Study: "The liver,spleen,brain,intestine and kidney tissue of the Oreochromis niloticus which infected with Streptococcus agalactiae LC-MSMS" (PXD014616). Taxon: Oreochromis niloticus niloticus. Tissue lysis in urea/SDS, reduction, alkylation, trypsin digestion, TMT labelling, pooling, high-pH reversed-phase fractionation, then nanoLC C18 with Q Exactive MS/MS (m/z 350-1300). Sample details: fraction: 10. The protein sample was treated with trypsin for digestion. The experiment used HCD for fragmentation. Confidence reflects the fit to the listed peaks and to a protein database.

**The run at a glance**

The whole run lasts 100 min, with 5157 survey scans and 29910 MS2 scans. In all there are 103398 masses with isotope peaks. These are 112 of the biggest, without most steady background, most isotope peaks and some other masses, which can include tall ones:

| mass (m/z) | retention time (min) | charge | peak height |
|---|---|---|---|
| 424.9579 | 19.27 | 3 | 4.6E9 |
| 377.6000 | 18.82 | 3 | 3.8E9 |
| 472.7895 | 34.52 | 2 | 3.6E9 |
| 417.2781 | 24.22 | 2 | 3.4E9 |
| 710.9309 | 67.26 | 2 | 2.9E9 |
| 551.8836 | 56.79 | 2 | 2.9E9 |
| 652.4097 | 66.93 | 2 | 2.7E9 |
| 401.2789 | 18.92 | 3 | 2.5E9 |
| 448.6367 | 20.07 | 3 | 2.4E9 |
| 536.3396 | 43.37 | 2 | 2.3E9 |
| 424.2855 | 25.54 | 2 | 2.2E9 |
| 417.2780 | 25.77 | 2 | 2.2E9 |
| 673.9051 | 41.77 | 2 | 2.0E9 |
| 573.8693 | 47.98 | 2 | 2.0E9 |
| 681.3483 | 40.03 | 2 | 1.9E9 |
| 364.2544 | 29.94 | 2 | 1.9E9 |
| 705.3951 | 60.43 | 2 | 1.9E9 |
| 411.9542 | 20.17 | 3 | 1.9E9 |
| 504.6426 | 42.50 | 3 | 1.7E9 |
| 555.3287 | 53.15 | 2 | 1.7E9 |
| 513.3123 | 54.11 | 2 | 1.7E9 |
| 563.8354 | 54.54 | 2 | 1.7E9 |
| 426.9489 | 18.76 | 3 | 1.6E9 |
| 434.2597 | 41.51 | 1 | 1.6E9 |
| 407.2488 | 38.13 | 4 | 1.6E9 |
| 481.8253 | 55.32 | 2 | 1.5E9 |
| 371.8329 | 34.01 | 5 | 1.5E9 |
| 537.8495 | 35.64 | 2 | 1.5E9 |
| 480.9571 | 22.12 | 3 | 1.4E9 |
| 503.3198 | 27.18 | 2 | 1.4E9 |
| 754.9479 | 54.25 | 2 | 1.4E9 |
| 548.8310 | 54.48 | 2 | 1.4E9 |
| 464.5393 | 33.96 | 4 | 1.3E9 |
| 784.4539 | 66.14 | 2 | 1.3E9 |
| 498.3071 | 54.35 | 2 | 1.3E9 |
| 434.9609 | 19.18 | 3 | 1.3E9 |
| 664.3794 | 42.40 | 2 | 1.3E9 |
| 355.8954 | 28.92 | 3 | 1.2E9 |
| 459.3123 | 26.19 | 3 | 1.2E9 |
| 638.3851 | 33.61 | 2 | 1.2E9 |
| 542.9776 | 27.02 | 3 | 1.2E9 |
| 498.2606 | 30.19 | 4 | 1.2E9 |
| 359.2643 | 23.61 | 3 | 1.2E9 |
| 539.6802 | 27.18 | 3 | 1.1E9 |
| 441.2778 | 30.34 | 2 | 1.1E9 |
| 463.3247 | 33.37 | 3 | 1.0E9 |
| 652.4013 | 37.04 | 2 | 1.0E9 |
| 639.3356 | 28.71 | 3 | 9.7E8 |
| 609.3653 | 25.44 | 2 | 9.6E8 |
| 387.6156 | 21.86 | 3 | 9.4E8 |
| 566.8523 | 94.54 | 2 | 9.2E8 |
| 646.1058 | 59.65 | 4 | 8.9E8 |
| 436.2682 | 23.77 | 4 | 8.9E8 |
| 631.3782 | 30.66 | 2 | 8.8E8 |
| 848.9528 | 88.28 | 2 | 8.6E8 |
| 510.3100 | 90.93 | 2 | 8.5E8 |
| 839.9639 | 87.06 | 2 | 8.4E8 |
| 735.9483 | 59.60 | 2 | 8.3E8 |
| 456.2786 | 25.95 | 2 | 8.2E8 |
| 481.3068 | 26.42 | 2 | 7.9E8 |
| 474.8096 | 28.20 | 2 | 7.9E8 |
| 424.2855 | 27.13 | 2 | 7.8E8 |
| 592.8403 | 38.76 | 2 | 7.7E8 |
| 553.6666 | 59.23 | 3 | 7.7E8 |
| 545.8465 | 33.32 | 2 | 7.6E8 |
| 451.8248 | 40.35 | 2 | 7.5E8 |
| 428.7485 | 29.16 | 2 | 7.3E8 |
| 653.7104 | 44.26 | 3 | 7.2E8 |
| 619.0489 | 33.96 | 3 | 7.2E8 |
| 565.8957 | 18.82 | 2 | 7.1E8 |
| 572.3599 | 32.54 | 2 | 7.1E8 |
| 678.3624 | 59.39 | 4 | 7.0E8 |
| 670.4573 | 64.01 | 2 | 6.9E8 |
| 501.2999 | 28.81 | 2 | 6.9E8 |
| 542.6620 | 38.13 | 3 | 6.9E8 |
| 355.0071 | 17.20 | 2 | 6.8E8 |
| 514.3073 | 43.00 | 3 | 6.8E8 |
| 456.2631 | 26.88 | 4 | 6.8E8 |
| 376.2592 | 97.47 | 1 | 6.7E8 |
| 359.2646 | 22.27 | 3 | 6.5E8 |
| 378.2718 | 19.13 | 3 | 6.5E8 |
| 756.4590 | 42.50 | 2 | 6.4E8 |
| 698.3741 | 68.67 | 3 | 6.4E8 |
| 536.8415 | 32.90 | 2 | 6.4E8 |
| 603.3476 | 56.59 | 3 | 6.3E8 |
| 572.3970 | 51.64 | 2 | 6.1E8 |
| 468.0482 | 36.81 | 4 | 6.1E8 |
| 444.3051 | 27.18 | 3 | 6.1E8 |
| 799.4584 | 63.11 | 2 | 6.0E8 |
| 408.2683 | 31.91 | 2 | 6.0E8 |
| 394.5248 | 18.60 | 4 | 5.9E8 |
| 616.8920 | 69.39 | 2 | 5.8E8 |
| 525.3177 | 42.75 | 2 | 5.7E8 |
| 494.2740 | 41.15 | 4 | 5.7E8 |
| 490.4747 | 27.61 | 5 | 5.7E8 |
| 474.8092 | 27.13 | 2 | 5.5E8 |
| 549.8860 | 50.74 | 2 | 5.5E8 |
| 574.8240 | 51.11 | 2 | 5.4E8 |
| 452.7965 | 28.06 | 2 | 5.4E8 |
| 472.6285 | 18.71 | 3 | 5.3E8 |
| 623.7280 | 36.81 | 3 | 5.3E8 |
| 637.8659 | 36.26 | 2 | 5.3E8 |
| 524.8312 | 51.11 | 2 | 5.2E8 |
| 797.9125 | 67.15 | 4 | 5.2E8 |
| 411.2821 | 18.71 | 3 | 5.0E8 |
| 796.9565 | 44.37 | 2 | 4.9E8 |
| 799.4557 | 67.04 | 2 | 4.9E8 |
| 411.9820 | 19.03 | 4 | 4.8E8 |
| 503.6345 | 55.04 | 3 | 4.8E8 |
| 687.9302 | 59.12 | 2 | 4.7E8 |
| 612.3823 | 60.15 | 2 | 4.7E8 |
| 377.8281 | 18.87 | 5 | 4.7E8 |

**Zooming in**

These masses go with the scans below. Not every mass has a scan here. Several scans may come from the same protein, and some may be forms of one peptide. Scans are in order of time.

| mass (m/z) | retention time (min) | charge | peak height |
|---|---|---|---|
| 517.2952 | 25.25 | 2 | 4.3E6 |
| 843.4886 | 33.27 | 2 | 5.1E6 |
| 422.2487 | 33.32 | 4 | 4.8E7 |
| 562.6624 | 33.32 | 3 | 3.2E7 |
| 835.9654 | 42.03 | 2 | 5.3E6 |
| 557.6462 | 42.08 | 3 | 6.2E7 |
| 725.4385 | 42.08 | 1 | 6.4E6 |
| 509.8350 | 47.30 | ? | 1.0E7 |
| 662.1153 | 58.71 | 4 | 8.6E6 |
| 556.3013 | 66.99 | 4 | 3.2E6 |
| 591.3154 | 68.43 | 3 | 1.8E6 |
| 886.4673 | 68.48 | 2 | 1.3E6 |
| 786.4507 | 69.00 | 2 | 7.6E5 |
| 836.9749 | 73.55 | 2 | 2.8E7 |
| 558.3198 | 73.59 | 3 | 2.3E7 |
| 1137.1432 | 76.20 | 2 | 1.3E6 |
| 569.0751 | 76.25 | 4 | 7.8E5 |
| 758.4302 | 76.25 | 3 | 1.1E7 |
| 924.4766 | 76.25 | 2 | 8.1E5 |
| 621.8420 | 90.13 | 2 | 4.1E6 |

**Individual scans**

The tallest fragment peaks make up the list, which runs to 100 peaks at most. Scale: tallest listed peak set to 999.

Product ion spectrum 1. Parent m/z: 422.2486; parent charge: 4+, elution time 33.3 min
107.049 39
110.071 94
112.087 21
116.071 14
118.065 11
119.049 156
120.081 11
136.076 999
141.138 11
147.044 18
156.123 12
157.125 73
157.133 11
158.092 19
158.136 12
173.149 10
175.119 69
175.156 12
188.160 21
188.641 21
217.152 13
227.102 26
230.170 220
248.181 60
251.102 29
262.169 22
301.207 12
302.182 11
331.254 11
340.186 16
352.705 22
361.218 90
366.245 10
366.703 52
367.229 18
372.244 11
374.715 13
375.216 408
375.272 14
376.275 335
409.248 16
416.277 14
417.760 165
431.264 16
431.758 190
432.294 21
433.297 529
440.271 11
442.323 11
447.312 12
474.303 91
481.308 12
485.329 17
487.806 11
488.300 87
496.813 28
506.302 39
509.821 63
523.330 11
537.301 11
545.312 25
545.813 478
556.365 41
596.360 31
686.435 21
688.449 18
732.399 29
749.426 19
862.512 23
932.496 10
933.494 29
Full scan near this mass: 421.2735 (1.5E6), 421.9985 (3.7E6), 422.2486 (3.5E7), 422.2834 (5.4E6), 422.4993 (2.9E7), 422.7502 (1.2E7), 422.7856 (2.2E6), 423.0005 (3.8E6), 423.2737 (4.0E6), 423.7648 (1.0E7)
Matches:
1. [TMT6plex]-HRPELIDYGK[TMT6plex] 99%
Source protein: Actinin, alpha 1 (ACTN1, I3KU65)
Peaks accounted for: 110.071 imm(H), 112.087 imm(R-NH3), 136.076 imm(Y), 188.641 y1^2, 217.152 y2^2, 227.102 int(PE), 230.170 intact tag, 262.169 b2^2, 302.182 b3-NH3^2, 340.186 int(PEL), 366.703 b4-NH3^2, 367.229 b1, 375.216 b4^2, 376.275 y1, 431.758 b5^2, 433.297 y2, 488.300 b6^2, 506.302 b2-NH3, 523.330 b2, 537.301 b7-NH3^2, 545.813 b7^2, 596.360 y3, 732.399 b4-NH3, 749.426 b4, 862.512 b5

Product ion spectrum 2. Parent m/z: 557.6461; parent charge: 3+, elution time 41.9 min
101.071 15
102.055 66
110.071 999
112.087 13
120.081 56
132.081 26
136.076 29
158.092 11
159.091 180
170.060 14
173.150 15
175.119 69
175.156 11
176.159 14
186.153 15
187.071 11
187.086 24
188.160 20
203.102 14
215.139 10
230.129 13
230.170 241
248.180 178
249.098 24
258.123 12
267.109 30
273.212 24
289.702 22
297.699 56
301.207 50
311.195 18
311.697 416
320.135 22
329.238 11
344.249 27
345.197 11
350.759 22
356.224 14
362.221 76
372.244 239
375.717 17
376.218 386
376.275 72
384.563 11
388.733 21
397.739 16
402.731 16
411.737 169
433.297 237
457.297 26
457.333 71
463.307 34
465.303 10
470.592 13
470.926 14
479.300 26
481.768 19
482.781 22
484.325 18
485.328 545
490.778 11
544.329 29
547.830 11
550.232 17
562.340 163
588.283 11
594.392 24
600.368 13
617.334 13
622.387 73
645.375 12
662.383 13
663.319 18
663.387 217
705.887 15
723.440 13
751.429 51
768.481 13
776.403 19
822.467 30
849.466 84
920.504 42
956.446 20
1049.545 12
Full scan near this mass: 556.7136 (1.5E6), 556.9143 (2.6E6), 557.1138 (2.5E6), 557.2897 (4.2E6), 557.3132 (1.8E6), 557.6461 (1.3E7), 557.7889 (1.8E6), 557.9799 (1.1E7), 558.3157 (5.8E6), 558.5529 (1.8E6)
Matches:
1. [TMT6plex]-AAIHEAWTEGK[TMT6plex] 99%
Source protein: Actinin, alpha 1 (ACTN1, I3KU65)
Peaks accounted for: 102.055 imm(E), 110.071 imm(H), 159.091 imm(W), 187.071 int(EG), 230.129 int(AW-CO), 230.170 intact tag, 249.098 int(HE-H2O), 258.123 int(AW), 267.109 int(HE), 273.212 a1, 301.207 b1, 311.697 b4^2, 344.249 a2, 372.244 b2, 376.218 b5^2, 376.275 y1, 402.731 b6-H2O^2, 411.737 b6^2, 433.297 y2, 457.333 a3, 485.328 b3, 544.329 y3-H2O, 562.340 y3, 594.392 a4, 622.387 b4, 645.375 y4-H2O, 663.387 y4, 723.440 a5, 751.429 b5, 822.467 b6, 849.466 y5, 920.504 y6, 1049.545 y7

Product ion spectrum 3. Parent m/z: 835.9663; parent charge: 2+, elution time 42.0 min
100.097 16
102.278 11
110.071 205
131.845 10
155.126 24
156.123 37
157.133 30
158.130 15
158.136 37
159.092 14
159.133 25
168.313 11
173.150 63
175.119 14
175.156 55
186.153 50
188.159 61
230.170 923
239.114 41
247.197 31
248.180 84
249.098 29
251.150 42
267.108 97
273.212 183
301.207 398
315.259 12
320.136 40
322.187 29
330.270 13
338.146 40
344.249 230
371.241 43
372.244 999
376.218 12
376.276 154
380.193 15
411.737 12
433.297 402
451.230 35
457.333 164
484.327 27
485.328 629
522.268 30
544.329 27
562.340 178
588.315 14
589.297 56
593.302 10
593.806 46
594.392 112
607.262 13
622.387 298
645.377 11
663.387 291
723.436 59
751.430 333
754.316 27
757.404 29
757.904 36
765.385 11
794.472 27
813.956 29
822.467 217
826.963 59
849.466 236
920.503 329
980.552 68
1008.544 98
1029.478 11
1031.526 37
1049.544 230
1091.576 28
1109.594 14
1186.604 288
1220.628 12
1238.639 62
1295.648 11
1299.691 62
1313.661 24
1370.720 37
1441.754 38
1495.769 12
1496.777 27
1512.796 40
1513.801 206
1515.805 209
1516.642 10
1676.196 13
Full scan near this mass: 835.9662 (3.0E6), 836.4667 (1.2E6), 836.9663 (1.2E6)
The same neutral mass as scan 2, in a different charge state and at about the same time. Shared peaks include scan 2's b6^2, y1, y2, y3, y4, y5, y6 and y7.
Matches:
1. [TMT6plex]-AAIHEAWTEGK[TMT6plex] 99%
Source protein: Actinin, alpha 1 (ACTN1, I3KU65)
Peaks accounted for: 110.071 imm(H), 159.092 imm(W), 230.170 intact tag, 239.114 int(HE-CO), 249.098 int(HE-H2O), 251.150 int(IH), 267.108 int(HE), 273.212 a1, 301.207 b1, 320.136 int(HEA-H2O), 322.187 int(AIH), 338.146 int(HEA), 344.249 a2, 372.244 b2, 376.218 b5^2, 376.276 y1, 380.193 int(IHE), 411.737 b6^2, 433.297 y2, 451.230 int(AIHE), 457.333 a3, 485.328 b3, 544.329 y3-H2O, 562.340 y3, 593.806 y8^2, 594.392 a4, 622.387 b4, 645.377 y4-H2O, 663.387 y4, 723.436 a5, 751.430 b5, 794.472 a6, 822.467 b6, 826.963 precursor-H2O^2, 849.466 y5, 920.503 y6, 980.552 a7, 1008.544 b7, 1031.526 y7-H2O, 1049.544 y7, 1091.576 b8-H2O, 1109.594 b8, 1186.604 y8, 1220.628 b9-H2O, 1238.639 b9, 1295.648 b10, 1299.691 y9, 1370.720 y10

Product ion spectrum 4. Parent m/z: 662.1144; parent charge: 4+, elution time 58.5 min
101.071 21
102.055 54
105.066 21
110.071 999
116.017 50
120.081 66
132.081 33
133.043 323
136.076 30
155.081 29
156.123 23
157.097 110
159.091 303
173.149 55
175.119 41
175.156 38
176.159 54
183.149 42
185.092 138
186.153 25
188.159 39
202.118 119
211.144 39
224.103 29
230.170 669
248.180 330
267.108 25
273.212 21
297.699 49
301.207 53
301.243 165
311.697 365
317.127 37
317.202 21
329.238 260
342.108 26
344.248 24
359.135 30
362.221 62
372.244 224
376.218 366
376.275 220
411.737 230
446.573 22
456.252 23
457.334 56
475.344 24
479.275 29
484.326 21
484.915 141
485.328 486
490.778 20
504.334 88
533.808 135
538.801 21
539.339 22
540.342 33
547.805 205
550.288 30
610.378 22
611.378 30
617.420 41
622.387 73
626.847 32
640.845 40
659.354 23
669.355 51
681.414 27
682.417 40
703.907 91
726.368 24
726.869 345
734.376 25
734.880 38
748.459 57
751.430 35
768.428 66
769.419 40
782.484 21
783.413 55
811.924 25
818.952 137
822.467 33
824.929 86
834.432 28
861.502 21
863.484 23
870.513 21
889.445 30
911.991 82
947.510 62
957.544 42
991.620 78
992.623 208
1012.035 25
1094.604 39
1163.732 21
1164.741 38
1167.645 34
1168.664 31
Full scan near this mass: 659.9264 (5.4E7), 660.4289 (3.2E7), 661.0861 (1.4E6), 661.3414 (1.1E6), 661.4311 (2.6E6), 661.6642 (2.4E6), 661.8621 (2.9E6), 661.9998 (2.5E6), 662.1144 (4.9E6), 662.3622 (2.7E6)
Matches:
1. [TMT6plex]-AAIHEAWTEGK[TMT6plex]EDMLQK[TMT6plex] picked at isotope +1 99%
Source protein: Actinin, alpha 1 (ACTN1, I3KU65)
Peaks accounted for: 101.071 imm(Q), 102.055 imm(E), 110.071 imm(H), 159.091 imm(W), 230.170 intact tag, 267.108 int(HE), 273.212 a1, 301.207 b1, 311.697 b4^2, 344.248 a2, 372.244 b2, 376.218 b5^2, 376.275 y1, 411.737 b6^2, 457.334 a3, 485.328 b3, 504.334 y2, 617.420 y3, 622.387 b4, 659.354 int(GK[TMT6plex]ED), 703.907 y8^2, 748.459 y4, 751.430 b5, 768.428 y9^2, 818.952 y10^2, 822.467 b6, 863.484 y5, 911.991 y11^2, 947.510 y12^2, 1012.035 y13^2

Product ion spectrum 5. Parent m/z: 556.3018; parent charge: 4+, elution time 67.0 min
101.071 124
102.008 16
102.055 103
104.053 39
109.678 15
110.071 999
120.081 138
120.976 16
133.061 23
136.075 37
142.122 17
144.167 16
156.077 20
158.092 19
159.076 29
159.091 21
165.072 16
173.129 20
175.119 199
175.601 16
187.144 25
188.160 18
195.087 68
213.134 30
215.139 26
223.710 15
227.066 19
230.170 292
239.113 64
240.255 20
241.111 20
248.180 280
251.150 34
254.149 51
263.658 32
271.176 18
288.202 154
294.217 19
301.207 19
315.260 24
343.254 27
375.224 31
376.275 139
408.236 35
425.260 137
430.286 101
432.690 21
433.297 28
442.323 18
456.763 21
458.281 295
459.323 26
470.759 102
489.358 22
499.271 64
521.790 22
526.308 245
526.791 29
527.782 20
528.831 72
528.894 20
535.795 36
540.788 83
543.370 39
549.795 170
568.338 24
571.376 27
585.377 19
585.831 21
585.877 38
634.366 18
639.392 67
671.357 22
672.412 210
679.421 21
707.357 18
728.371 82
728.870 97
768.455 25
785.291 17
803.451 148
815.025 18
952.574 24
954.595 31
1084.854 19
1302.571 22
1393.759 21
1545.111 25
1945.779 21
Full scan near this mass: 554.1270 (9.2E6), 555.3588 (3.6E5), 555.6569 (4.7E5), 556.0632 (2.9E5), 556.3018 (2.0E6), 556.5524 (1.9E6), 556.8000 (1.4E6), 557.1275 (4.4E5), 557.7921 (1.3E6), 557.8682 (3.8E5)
Matches:
1. [TMT6plex]-ISIEMHGTLEDQLTHLR 99%
Source protein: Actinin, alpha 1 (ACTN1, I3KU65)
Peaks accounted for: 101.071 imm(Q), 102.055 imm(E), 104.053 imm(M), 110.071 imm(H), 158.092 y1-NH3, 159.076 int(GT), 175.119 y1, 187.144 int(TL-CO), 195.087 int(HG), 213.134 y3^2, 215.139 int(TL), 230.170 intact tag, 239.113 int(TH), 251.150 int(HL), 263.658 y4^2, 271.176 y2-NH3, 288.202 y2, 315.260 a1, 343.254 b1, 375.224 y6-H2O^2, 408.236 y3-NH3, 425.260 y3, 430.286 b2, 470.759 b6^2, 499.271 b7^2, 526.308 y4, 540.788 b8-H2O^2, 543.370 b3, 549.795 b8^2, 639.392 y5, 672.412 b4, 728.371 b11^2, 728.870 b11^2+i, 803.451 b5

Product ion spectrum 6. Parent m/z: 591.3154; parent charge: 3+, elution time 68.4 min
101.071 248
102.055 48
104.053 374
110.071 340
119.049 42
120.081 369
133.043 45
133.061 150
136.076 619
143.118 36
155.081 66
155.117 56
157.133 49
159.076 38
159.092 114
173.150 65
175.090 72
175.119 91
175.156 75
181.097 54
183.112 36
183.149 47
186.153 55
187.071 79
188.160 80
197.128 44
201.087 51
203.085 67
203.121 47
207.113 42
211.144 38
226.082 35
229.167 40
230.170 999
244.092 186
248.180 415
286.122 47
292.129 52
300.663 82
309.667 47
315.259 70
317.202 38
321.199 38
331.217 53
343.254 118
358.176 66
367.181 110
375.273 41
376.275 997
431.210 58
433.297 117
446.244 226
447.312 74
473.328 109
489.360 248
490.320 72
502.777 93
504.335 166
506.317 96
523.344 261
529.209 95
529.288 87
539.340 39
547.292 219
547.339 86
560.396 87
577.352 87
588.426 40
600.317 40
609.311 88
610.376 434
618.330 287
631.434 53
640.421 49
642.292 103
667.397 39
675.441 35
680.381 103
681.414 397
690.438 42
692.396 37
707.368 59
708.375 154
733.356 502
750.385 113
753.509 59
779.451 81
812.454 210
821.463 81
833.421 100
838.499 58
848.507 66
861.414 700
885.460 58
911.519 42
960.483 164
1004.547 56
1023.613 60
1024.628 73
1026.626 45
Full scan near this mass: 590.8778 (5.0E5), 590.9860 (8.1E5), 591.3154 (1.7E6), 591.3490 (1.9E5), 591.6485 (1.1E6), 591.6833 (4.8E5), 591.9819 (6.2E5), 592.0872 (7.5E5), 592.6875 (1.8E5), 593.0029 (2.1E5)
Matches:
1. [TMT6plex]-TDTADQVMASFK[TMT6plex] 99%
Source protein: Actinin, alpha 1 (ACTN1, I3KU65)
Peaks accounted for: 101.071 imm(Q), 104.053 imm(M), 120.081 imm(F), 159.076 int(AS), 175.090 int(MA-CO), 187.071 int(AD), 203.085 int(MA), 230.170 intact tag, 244.092 int(DQ), 331.217 b1, 376.275 y1, 446.244 b2, 506.317 y2-NH3, 523.344 y2, 547.292 b3, 600.317 b4-H2O, 610.376 y3, 618.330 b4, 681.414 y4, 733.356 b5, 812.454 y5, 833.421 a6, 861.414 b6, 911.519 y6, 960.483 b7

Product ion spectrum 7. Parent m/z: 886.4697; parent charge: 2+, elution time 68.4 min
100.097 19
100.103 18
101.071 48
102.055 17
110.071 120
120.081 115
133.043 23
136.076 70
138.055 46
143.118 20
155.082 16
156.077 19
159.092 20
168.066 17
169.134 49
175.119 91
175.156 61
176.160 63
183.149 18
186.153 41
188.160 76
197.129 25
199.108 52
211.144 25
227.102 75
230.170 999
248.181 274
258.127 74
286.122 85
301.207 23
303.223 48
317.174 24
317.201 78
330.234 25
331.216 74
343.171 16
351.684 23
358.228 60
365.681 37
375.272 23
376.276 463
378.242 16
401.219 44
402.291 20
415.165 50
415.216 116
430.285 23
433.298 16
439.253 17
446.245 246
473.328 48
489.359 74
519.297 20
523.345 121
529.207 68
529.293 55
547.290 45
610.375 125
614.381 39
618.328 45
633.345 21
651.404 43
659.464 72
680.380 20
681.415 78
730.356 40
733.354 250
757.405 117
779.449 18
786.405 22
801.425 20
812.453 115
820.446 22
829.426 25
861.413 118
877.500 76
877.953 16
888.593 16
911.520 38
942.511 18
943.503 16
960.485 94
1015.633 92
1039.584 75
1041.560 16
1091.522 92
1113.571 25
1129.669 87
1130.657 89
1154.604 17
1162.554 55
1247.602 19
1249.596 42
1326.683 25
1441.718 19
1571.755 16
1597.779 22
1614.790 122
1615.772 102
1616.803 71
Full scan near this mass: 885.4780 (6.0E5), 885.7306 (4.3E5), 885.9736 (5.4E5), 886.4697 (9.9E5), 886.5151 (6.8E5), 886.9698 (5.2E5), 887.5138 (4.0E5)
Same neutral mass as scan 6, at another charge and at about the same time. Shared peaks include that scan's b6, b7, y1, y2, y3, y4, y5 and y6.
Matches:
1. [TMT6plex]-TDTADQVMASFK[TMT6plex] 99%
Source protein: Actinin, alpha 1 (ACTN1, I3KU65)
Peaks accounted for: 101.071 imm(Q), 120.081 imm(F), 230.170 intact tag, 303.223 a1, 331.216 b1, 376.276 y1, 446.245 b2, 519.297 a3, 523.345 y2, 547.290 b3, 610.375 y3, 618.328 b4, 681.415 y4, 733.354 b5, 812.453 y5, 861.413 b6, 877.953 precursor-NH3^2, 911.520 y6, 960.485 b7, 1039.584 y7, 1091.522 b8, 1154.604 y8, 1162.554 b9, 1249.596 b10, 1326.683 y10, 1441.718 y11

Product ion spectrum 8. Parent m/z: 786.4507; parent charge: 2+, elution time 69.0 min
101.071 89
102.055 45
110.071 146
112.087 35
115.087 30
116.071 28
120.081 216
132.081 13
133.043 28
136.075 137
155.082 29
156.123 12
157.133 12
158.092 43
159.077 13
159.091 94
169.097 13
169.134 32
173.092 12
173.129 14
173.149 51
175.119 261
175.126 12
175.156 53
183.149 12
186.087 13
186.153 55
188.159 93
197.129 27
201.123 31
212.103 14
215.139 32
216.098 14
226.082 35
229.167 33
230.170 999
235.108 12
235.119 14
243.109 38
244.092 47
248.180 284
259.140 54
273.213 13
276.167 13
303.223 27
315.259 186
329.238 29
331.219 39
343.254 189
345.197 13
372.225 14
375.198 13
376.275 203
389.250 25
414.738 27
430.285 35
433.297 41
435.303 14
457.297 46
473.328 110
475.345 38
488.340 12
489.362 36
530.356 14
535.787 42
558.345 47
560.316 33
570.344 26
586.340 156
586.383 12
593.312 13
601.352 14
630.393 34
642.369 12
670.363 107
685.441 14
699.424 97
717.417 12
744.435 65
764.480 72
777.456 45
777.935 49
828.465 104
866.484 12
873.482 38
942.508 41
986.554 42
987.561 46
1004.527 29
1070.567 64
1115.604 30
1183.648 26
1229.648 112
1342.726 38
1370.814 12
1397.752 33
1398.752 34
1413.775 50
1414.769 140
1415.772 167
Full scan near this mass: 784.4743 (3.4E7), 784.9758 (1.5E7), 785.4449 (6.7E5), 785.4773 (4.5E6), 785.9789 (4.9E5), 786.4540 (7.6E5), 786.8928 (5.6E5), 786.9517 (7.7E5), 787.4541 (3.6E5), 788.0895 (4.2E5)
Matches:
1. [TMT6plex]-INEIENQILTR 99%
Source protein: Actinin, alpha 1 (ACTN1, I3KU65)
Peaks accounted for: 101.071 imm(Q), 102.055 imm(E), 112.087 imm(R-NH3), 158.092 y1-NH3, 175.119 y1, 230.170 intact tag, 259.140 y2-NH3, 276.167 y2, 315.259 a1, 343.254 b1, 372.225 y3-NH3, 389.250 y3, 457.297 b2, 558.345 a3, 586.340 b3, 630.393 y5, 699.424 b4, 744.435 y6, 777.935 precursor-NH3^2, 828.465 b5, 873.482 y7, 942.508 b6, 986.554 y8, 987.561 y8+i, 1070.567 b7, 1115.604 y9, 1183.648 b8, 1229.648 y10

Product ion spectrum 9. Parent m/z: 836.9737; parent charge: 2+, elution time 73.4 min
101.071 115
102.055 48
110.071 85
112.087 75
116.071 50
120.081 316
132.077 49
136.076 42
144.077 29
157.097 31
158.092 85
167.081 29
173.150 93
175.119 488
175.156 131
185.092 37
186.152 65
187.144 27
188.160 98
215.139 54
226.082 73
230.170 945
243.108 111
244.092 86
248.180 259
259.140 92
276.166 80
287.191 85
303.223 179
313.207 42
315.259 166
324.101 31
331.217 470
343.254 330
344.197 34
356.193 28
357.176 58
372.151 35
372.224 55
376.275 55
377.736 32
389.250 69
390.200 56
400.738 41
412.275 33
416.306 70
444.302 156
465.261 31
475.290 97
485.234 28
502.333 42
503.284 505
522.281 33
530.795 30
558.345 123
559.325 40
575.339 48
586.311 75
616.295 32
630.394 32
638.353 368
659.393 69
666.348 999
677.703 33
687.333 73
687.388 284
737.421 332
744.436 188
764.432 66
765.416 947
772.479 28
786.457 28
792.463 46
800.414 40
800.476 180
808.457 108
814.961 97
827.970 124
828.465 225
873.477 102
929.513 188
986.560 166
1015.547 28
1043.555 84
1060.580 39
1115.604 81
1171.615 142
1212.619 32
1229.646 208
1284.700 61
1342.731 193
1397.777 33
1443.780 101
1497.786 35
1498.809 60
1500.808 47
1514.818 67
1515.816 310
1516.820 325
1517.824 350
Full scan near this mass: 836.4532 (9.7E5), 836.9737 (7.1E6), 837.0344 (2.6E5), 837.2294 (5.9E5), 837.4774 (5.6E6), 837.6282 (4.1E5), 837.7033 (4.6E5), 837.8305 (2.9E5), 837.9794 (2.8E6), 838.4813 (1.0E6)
Against scan 8, this peptide measures about 101.05 Da heavier. Recurring here: that scan's y2, y3, y5, y6, y7, y8, y9 and y10. Moved by the same mass: that scan's b1 to 444.302 (b2 here), b2 to 558.345 (b3 here), b3 to 687.388 (b4 here), b4 to 800.476 (b5 here), b5 to 929.513 (b6 here).
Matches:
1. [TMT6plex]-TINEIENQILTR 99%
Source protein: Actinin, alpha 1 (ACTN1, I3KU65)
Peaks accounted for: 101.071 imm(Q), 102.055 imm(E), 112.087 imm(R-NH3), 158.092 y1-NH3, 175.119 y1, 230.170 intact tag, 259.140 y2-NH3, 276.166 y2, 303.223 a1, 331.217 b1, 356.193 int(NQI), 357.176 int(INE), 372.151 int(ENQ), 372.224 y3-NH3, 389.250 y3, 416.306 a2, 444.302 b2, 485.234 int(IENQ), 502.333 y4, 558.345 b3, 630.394 y5, 659.393 a4, 687.388 b4, 744.436 y6, 772.479 a5, 800.476 b5, 827.970 precursor-H2O^2, 828.465 precursor-NH3^2, 873.477 y7, 929.513 b6, 986.560 y8, 1043.555 b7, 1115.604 y9, 1171.615 b8, 1212.619 y10-NH3, 1229.646 y10, 1284.700 b9, 1342.731 y11, 1397.777 b10

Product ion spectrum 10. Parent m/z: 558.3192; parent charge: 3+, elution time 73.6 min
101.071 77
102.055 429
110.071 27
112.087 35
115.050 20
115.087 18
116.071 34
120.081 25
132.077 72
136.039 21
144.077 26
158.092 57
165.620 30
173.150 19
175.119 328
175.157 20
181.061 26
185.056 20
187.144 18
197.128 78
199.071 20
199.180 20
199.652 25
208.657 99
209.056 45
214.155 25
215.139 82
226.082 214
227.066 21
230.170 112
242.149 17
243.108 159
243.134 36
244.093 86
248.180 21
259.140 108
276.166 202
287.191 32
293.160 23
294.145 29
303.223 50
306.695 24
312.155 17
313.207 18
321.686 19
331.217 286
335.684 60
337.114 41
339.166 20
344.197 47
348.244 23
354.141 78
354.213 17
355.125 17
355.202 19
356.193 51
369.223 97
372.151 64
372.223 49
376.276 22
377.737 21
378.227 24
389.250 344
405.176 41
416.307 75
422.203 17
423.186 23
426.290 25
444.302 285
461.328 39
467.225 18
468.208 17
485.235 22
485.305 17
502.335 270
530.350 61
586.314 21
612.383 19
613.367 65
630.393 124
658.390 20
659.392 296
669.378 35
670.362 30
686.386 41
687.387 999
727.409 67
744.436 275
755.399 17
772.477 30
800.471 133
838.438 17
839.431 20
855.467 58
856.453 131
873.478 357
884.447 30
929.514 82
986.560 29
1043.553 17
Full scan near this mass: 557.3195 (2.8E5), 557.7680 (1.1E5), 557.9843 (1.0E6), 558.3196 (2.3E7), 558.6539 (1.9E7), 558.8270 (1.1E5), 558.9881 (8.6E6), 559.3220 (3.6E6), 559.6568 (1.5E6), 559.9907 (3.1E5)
The same neutral mass as scan 9, at another charge and at about the same time. The peaks in common include scan 9's y1, y2, y3, y4, y5, y6, y7 and y8.
Matches:
1. [TMT6plex]-TINEIENQILTR 99%
Source protein: Actinin, alpha 1 (ACTN1, I3KU65)
Peaks accounted for: 101.071 imm(Q), 102.055 imm(E), 112.087 imm(R-NH3), 158.092 y1-NH3, 175.119 y1, 187.144 int(LT-CO), 197.128 int(LT-H2O), 214.155 int(QI-CO), 215.139 int(LT), 226.082 int(NE-H2O), 230.170 intact tag, 242.149 int(QI), 243.108 int(NQ), 243.134 int(EI), 244.093 int(NE), 259.140 y2-NH3, 276.166 y2, 303.223 a1, 306.695 y5-H2O^2, 331.217 b1, 354.141 int(ENQ-H2O), 356.193 int(NQI), 372.151 int(ENQ), 372.223 y3-NH3, 389.250 y3, 416.307 a2, 426.290 b2-H2O, 444.302 b2, 485.235 int(IENQ), 485.305 y4-NH3, 502.335 y4, 530.350 a3, 612.383 y5-H2O, 613.367 y5-NH3, 630.393 y5, 659.392 a4, 669.378 b4-H2O, 670.362 b4-NH3, 687.387 b4, 727.409 y6-NH3, 744.436 y6, 772.477 a5, 800.471 b5, 855.467 y7-H2O, 856.453 y7-NH3, 873.478 y7, 929.514 b6, 986.560 y8, 1043.553 b7

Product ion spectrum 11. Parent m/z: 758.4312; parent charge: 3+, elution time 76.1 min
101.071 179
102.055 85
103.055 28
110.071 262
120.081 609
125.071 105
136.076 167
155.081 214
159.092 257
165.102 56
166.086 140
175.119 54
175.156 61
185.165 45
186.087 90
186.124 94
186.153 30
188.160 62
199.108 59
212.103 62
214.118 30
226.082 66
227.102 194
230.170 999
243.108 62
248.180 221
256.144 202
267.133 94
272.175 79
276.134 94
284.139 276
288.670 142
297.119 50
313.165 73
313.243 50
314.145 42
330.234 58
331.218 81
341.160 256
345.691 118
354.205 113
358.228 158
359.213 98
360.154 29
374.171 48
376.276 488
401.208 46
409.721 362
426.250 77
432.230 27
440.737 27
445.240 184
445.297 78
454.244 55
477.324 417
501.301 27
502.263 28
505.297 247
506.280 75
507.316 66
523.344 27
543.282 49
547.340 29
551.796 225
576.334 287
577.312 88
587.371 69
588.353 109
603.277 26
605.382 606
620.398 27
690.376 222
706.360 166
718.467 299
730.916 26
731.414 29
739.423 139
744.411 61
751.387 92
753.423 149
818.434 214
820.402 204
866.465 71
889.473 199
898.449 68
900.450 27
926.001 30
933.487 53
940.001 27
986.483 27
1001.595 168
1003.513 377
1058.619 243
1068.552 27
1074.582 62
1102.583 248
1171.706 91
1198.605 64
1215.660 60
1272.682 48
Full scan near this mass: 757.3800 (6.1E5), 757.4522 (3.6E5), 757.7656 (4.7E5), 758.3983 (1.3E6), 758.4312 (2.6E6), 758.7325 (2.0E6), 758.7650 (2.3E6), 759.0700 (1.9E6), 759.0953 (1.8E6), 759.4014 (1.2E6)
Matches:
1. [TMT6plex]-QFANQANVIGPWIQTK[TMT6plex] 99%
Source protein: Actinin, alpha 1 (ACTN1, I3KU65)
Peaks accounted for: 101.071 imm(Q), 120.081 imm(F), 155.081 int(GP), 159.092 imm(W), 186.087 int(AN), 186.124 int(NV-CO), 214.118 int(NV), 230.170 intact tag, 243.108 int(NQ), 256.144 int(PW-CO), 284.139 int(PW), 314.145 int(ANQ), 330.234 a1, 341.160 int(GPW), 358.228 b1, 376.276 y1, 454.244 int(IGPW), 477.324 y2, 501.301 y6^2, 505.297 b2, 576.334 b3, 587.371 y3-H2O, 588.353 y3-NH3, 605.382 y3, 690.376 b4, 718.467 y4, 818.434 b5, 889.473 b6, 986.483 b7-NH3, 1001.595 y6, 1003.513 b7, 1058.619 y7, 1074.582 a8, 1102.583 b8, 1171.706 y8, 1215.660 b9, 1272.682 b10

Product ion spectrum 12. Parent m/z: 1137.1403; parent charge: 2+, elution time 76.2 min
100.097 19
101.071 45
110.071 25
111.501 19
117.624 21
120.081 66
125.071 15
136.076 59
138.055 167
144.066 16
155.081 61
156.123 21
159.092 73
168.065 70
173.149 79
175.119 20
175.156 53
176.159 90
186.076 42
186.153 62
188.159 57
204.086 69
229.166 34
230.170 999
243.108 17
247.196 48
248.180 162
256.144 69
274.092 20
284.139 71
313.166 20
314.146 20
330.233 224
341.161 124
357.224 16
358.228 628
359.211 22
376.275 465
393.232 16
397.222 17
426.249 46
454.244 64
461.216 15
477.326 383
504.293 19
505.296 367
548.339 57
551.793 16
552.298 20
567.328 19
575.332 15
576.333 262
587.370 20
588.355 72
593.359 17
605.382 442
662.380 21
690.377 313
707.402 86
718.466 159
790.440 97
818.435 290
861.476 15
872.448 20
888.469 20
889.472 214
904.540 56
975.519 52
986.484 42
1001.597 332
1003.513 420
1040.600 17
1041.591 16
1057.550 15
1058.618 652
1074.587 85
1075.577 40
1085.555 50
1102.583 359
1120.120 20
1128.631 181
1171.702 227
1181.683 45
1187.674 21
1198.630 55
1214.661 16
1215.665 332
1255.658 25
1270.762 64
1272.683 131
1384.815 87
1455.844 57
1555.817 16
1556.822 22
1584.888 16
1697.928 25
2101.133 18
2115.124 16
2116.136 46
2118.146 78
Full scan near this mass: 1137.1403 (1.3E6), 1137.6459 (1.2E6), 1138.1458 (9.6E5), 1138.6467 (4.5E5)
The same neutral mass as scan 11, at another charge and at about the same time. The peaks in common include that scan's b10, y1, y2, y3, y4, y6, y7 and y8.
Matches:
1. [TMT6plex]-QFANQANVIGPWIQTK[TMT6plex] 99%
Source protein: Actinin, alpha 1 (ACTN1, I3KU65)
Peaks accounted for: 101.071 imm(Q), 120.081 imm(F), 155.081 int(GP), 159.092 imm(W), 230.170 intact tag, 243.108 int(NQ), 256.144 int(PW-CO), 284.139 int(PW), 314.146 int(ANQ), 330.233 a1, 341.161 int(GPW), 358.228 b1, 376.275 y1, 397.222 int(PWI), 454.244 int(IGPW), 461.216 int(FANQ), 477.326 y2, 505.296 b2, 548.339 a3, 576.333 b3, 587.370 y3-H2O, 588.355 y3-NH3, 605.382 y3, 662.380 a4, 690.377 b4, 718.466 y4, 790.440 a5, 818.435 b5, 861.476 a6, 872.448 b6-NH3, 889.472 b6, 904.540 y5, 975.519 a7, 986.484 b7-NH3, 1001.597 y6, 1003.513 b7, 1040.600 y7-H2O, 1041.591 y7-NH3, 1058.618 y7, 1074.587 a8, 1085.555 b8-NH3, 1102.583 b8, 1128.631 precursor-NH3^2, 1171.702 y8, 1187.674 a9, 1198.630 b9-NH3, 1215.665 b9, 1255.658 b10-NH3, 1270.762 y9, 1272.683 b10, 1384.815 y10, 1455.844 y11, 1555.817 b12, 1556.822 b12+i

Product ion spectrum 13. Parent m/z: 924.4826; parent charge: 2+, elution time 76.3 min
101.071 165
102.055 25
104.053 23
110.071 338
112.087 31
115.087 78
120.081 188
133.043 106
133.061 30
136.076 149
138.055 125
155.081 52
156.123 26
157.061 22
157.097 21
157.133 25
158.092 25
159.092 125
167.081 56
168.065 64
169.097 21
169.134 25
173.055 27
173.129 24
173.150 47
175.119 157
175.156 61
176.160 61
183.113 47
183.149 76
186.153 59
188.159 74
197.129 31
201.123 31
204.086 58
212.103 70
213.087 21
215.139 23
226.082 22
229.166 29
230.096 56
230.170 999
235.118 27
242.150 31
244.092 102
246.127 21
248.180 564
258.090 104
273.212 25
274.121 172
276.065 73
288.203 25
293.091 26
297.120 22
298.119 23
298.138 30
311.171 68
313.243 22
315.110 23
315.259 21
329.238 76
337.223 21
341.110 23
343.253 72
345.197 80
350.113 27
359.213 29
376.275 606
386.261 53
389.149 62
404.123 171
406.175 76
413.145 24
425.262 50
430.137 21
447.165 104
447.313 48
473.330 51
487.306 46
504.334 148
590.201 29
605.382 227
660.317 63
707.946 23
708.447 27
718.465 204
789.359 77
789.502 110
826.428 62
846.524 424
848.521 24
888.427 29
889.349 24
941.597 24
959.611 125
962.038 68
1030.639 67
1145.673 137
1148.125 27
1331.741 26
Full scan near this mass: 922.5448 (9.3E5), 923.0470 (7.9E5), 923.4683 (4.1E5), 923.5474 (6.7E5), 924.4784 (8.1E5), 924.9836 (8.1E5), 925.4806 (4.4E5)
Matches:
1. IC[Carbamidomethyl]DQWDALGALTQK[TMT6plex] 99%
Source protein: Actinin, alpha 1 (ACTN1, I3KU65)
Peaks accounted for: 101.071 imm(Q), 133.043 imm(C(cam)), 159.092 imm(W), 230.170 intact tag, 242.150 int(ALG), 246.127 a2, 274.121 b2, 376.275 y1, 389.149 b3, 404.123 int(C[Carbamidomethyl]DQ), 487.306 y2-NH3, 504.334 y2, 590.201 int(C[Carbamidomethyl]DQW), 605.382 y3, 718.465 y4, 789.502 y5, 846.524 y6, 889.349 b7, 941.597 y7-H2O, 959.611 y7, 1030.639 y8, 1145.673 y9, 1331.741 y10

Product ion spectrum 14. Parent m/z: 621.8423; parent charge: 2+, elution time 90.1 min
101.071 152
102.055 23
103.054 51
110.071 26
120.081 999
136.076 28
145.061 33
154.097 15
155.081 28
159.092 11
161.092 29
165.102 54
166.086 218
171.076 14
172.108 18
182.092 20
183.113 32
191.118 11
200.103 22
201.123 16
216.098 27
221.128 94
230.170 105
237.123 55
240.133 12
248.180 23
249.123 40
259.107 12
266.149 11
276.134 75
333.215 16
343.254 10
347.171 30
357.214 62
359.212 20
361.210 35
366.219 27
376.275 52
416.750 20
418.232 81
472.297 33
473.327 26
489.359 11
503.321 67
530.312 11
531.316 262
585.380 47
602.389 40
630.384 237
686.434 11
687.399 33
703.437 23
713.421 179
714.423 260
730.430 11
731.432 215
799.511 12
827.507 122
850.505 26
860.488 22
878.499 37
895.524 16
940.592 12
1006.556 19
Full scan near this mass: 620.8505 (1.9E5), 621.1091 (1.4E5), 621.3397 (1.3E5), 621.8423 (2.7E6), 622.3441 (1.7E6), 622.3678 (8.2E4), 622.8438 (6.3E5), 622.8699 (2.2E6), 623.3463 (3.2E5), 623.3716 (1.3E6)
Matches:
1. [TMT6plex]-MGLVTFQAF 99%
Source protein: Actinin, alpha 1 (ACTN1, I3KU65)
Peaks accounted for: 101.071 imm(Q), 120.081 imm(F), 166.086 y1, 172.108 int(QA-CO), 183.113 int(VT-H2O), 200.103 int(QA), 201.123 int(VT), 221.128 int(TF-CO), 230.170 intact tag, 237.123 y2, 249.123 int(TF), 276.134 int(FQ), 333.215 a1, 347.171 y3-H2O, 361.210 b1, 418.232 b2, 503.321 a3, 531.316 b3, 602.389 a4, 630.384 b4, 703.437 a5, 713.421 b5-H2O, 731.432 b5, 850.505 a6, 860.488 b6-H2O, 878.499 b6, 1006.556 b7

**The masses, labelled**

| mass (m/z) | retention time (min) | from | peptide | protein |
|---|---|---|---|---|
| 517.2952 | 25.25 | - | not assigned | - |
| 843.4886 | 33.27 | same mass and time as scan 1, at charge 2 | [TMT6plex]-HRPELIDYGK[TMT6plex] | ACTN1 |
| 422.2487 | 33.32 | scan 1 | [TMT6plex]-HRPELIDYGK[TMT6plex] | ACTN1 |
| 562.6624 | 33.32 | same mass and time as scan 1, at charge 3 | [TMT6plex]-HRPELIDYGK[TMT6plex] | ACTN1 |
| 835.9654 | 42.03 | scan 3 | [TMT6plex]-AAIHEAWTEGK[TMT6plex] | ACTN1 |
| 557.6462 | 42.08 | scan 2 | [TMT6plex]-AAIHEAWTEGK[TMT6plex] | ACTN1 |
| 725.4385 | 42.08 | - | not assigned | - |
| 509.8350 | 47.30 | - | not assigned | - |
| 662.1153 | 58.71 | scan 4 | [TMT6plex]-AAIHEAWTEGK[TMT6plex]EDMLQK[TMT6plex] picked at isotope +1 | ACTN1 |
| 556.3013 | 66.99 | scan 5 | [TMT6plex]-ISIEMHGTLEDQLTHLR | ACTN1 |
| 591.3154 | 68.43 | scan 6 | [TMT6plex]-TDTADQVMASFK[TMT6plex] | ACTN1 |
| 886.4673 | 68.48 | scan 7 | [TMT6plex]-TDTADQVMASFK[TMT6plex] | ACTN1 |
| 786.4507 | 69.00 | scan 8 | [TMT6plex]-INEIENQILTR | ACTN1 |
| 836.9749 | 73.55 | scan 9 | [TMT6plex]-TINEIENQILTR | ACTN1 |
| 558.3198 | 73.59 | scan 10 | [TMT6plex]-TINEIENQILTR | ACTN1 |
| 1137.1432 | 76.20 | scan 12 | [TMT6plex]-QFANQANVIGPWIQTK[TMT6plex] | ACTN1 |
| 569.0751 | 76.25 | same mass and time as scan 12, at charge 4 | [TMT6plex]-QFANQANVIGPWIQTK[TMT6plex] | ACTN1 |
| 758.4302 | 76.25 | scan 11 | [TMT6plex]-QFANQANVIGPWIQTK[TMT6plex] | ACTN1 |
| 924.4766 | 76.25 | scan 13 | IC[Carbamidomethyl]DQWDALGALTQK[TMT6plex] | ACTN1 |
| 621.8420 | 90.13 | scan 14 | [TMT6plex]-MGLVTFQAF | ACTN1 |

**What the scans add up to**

- Scans 1, 2, 3, 4, 5, 6, 7, 8, 9, 10, 11, 12, 13 and 14: 10 peptides of Actinin, alpha 1 (ACTN1, I3KU65). These scans cover residues 167-176, 384-400, 460-473, 615-630, 637-653, 708-719, 785-793 and 804-815 of its 964 residues.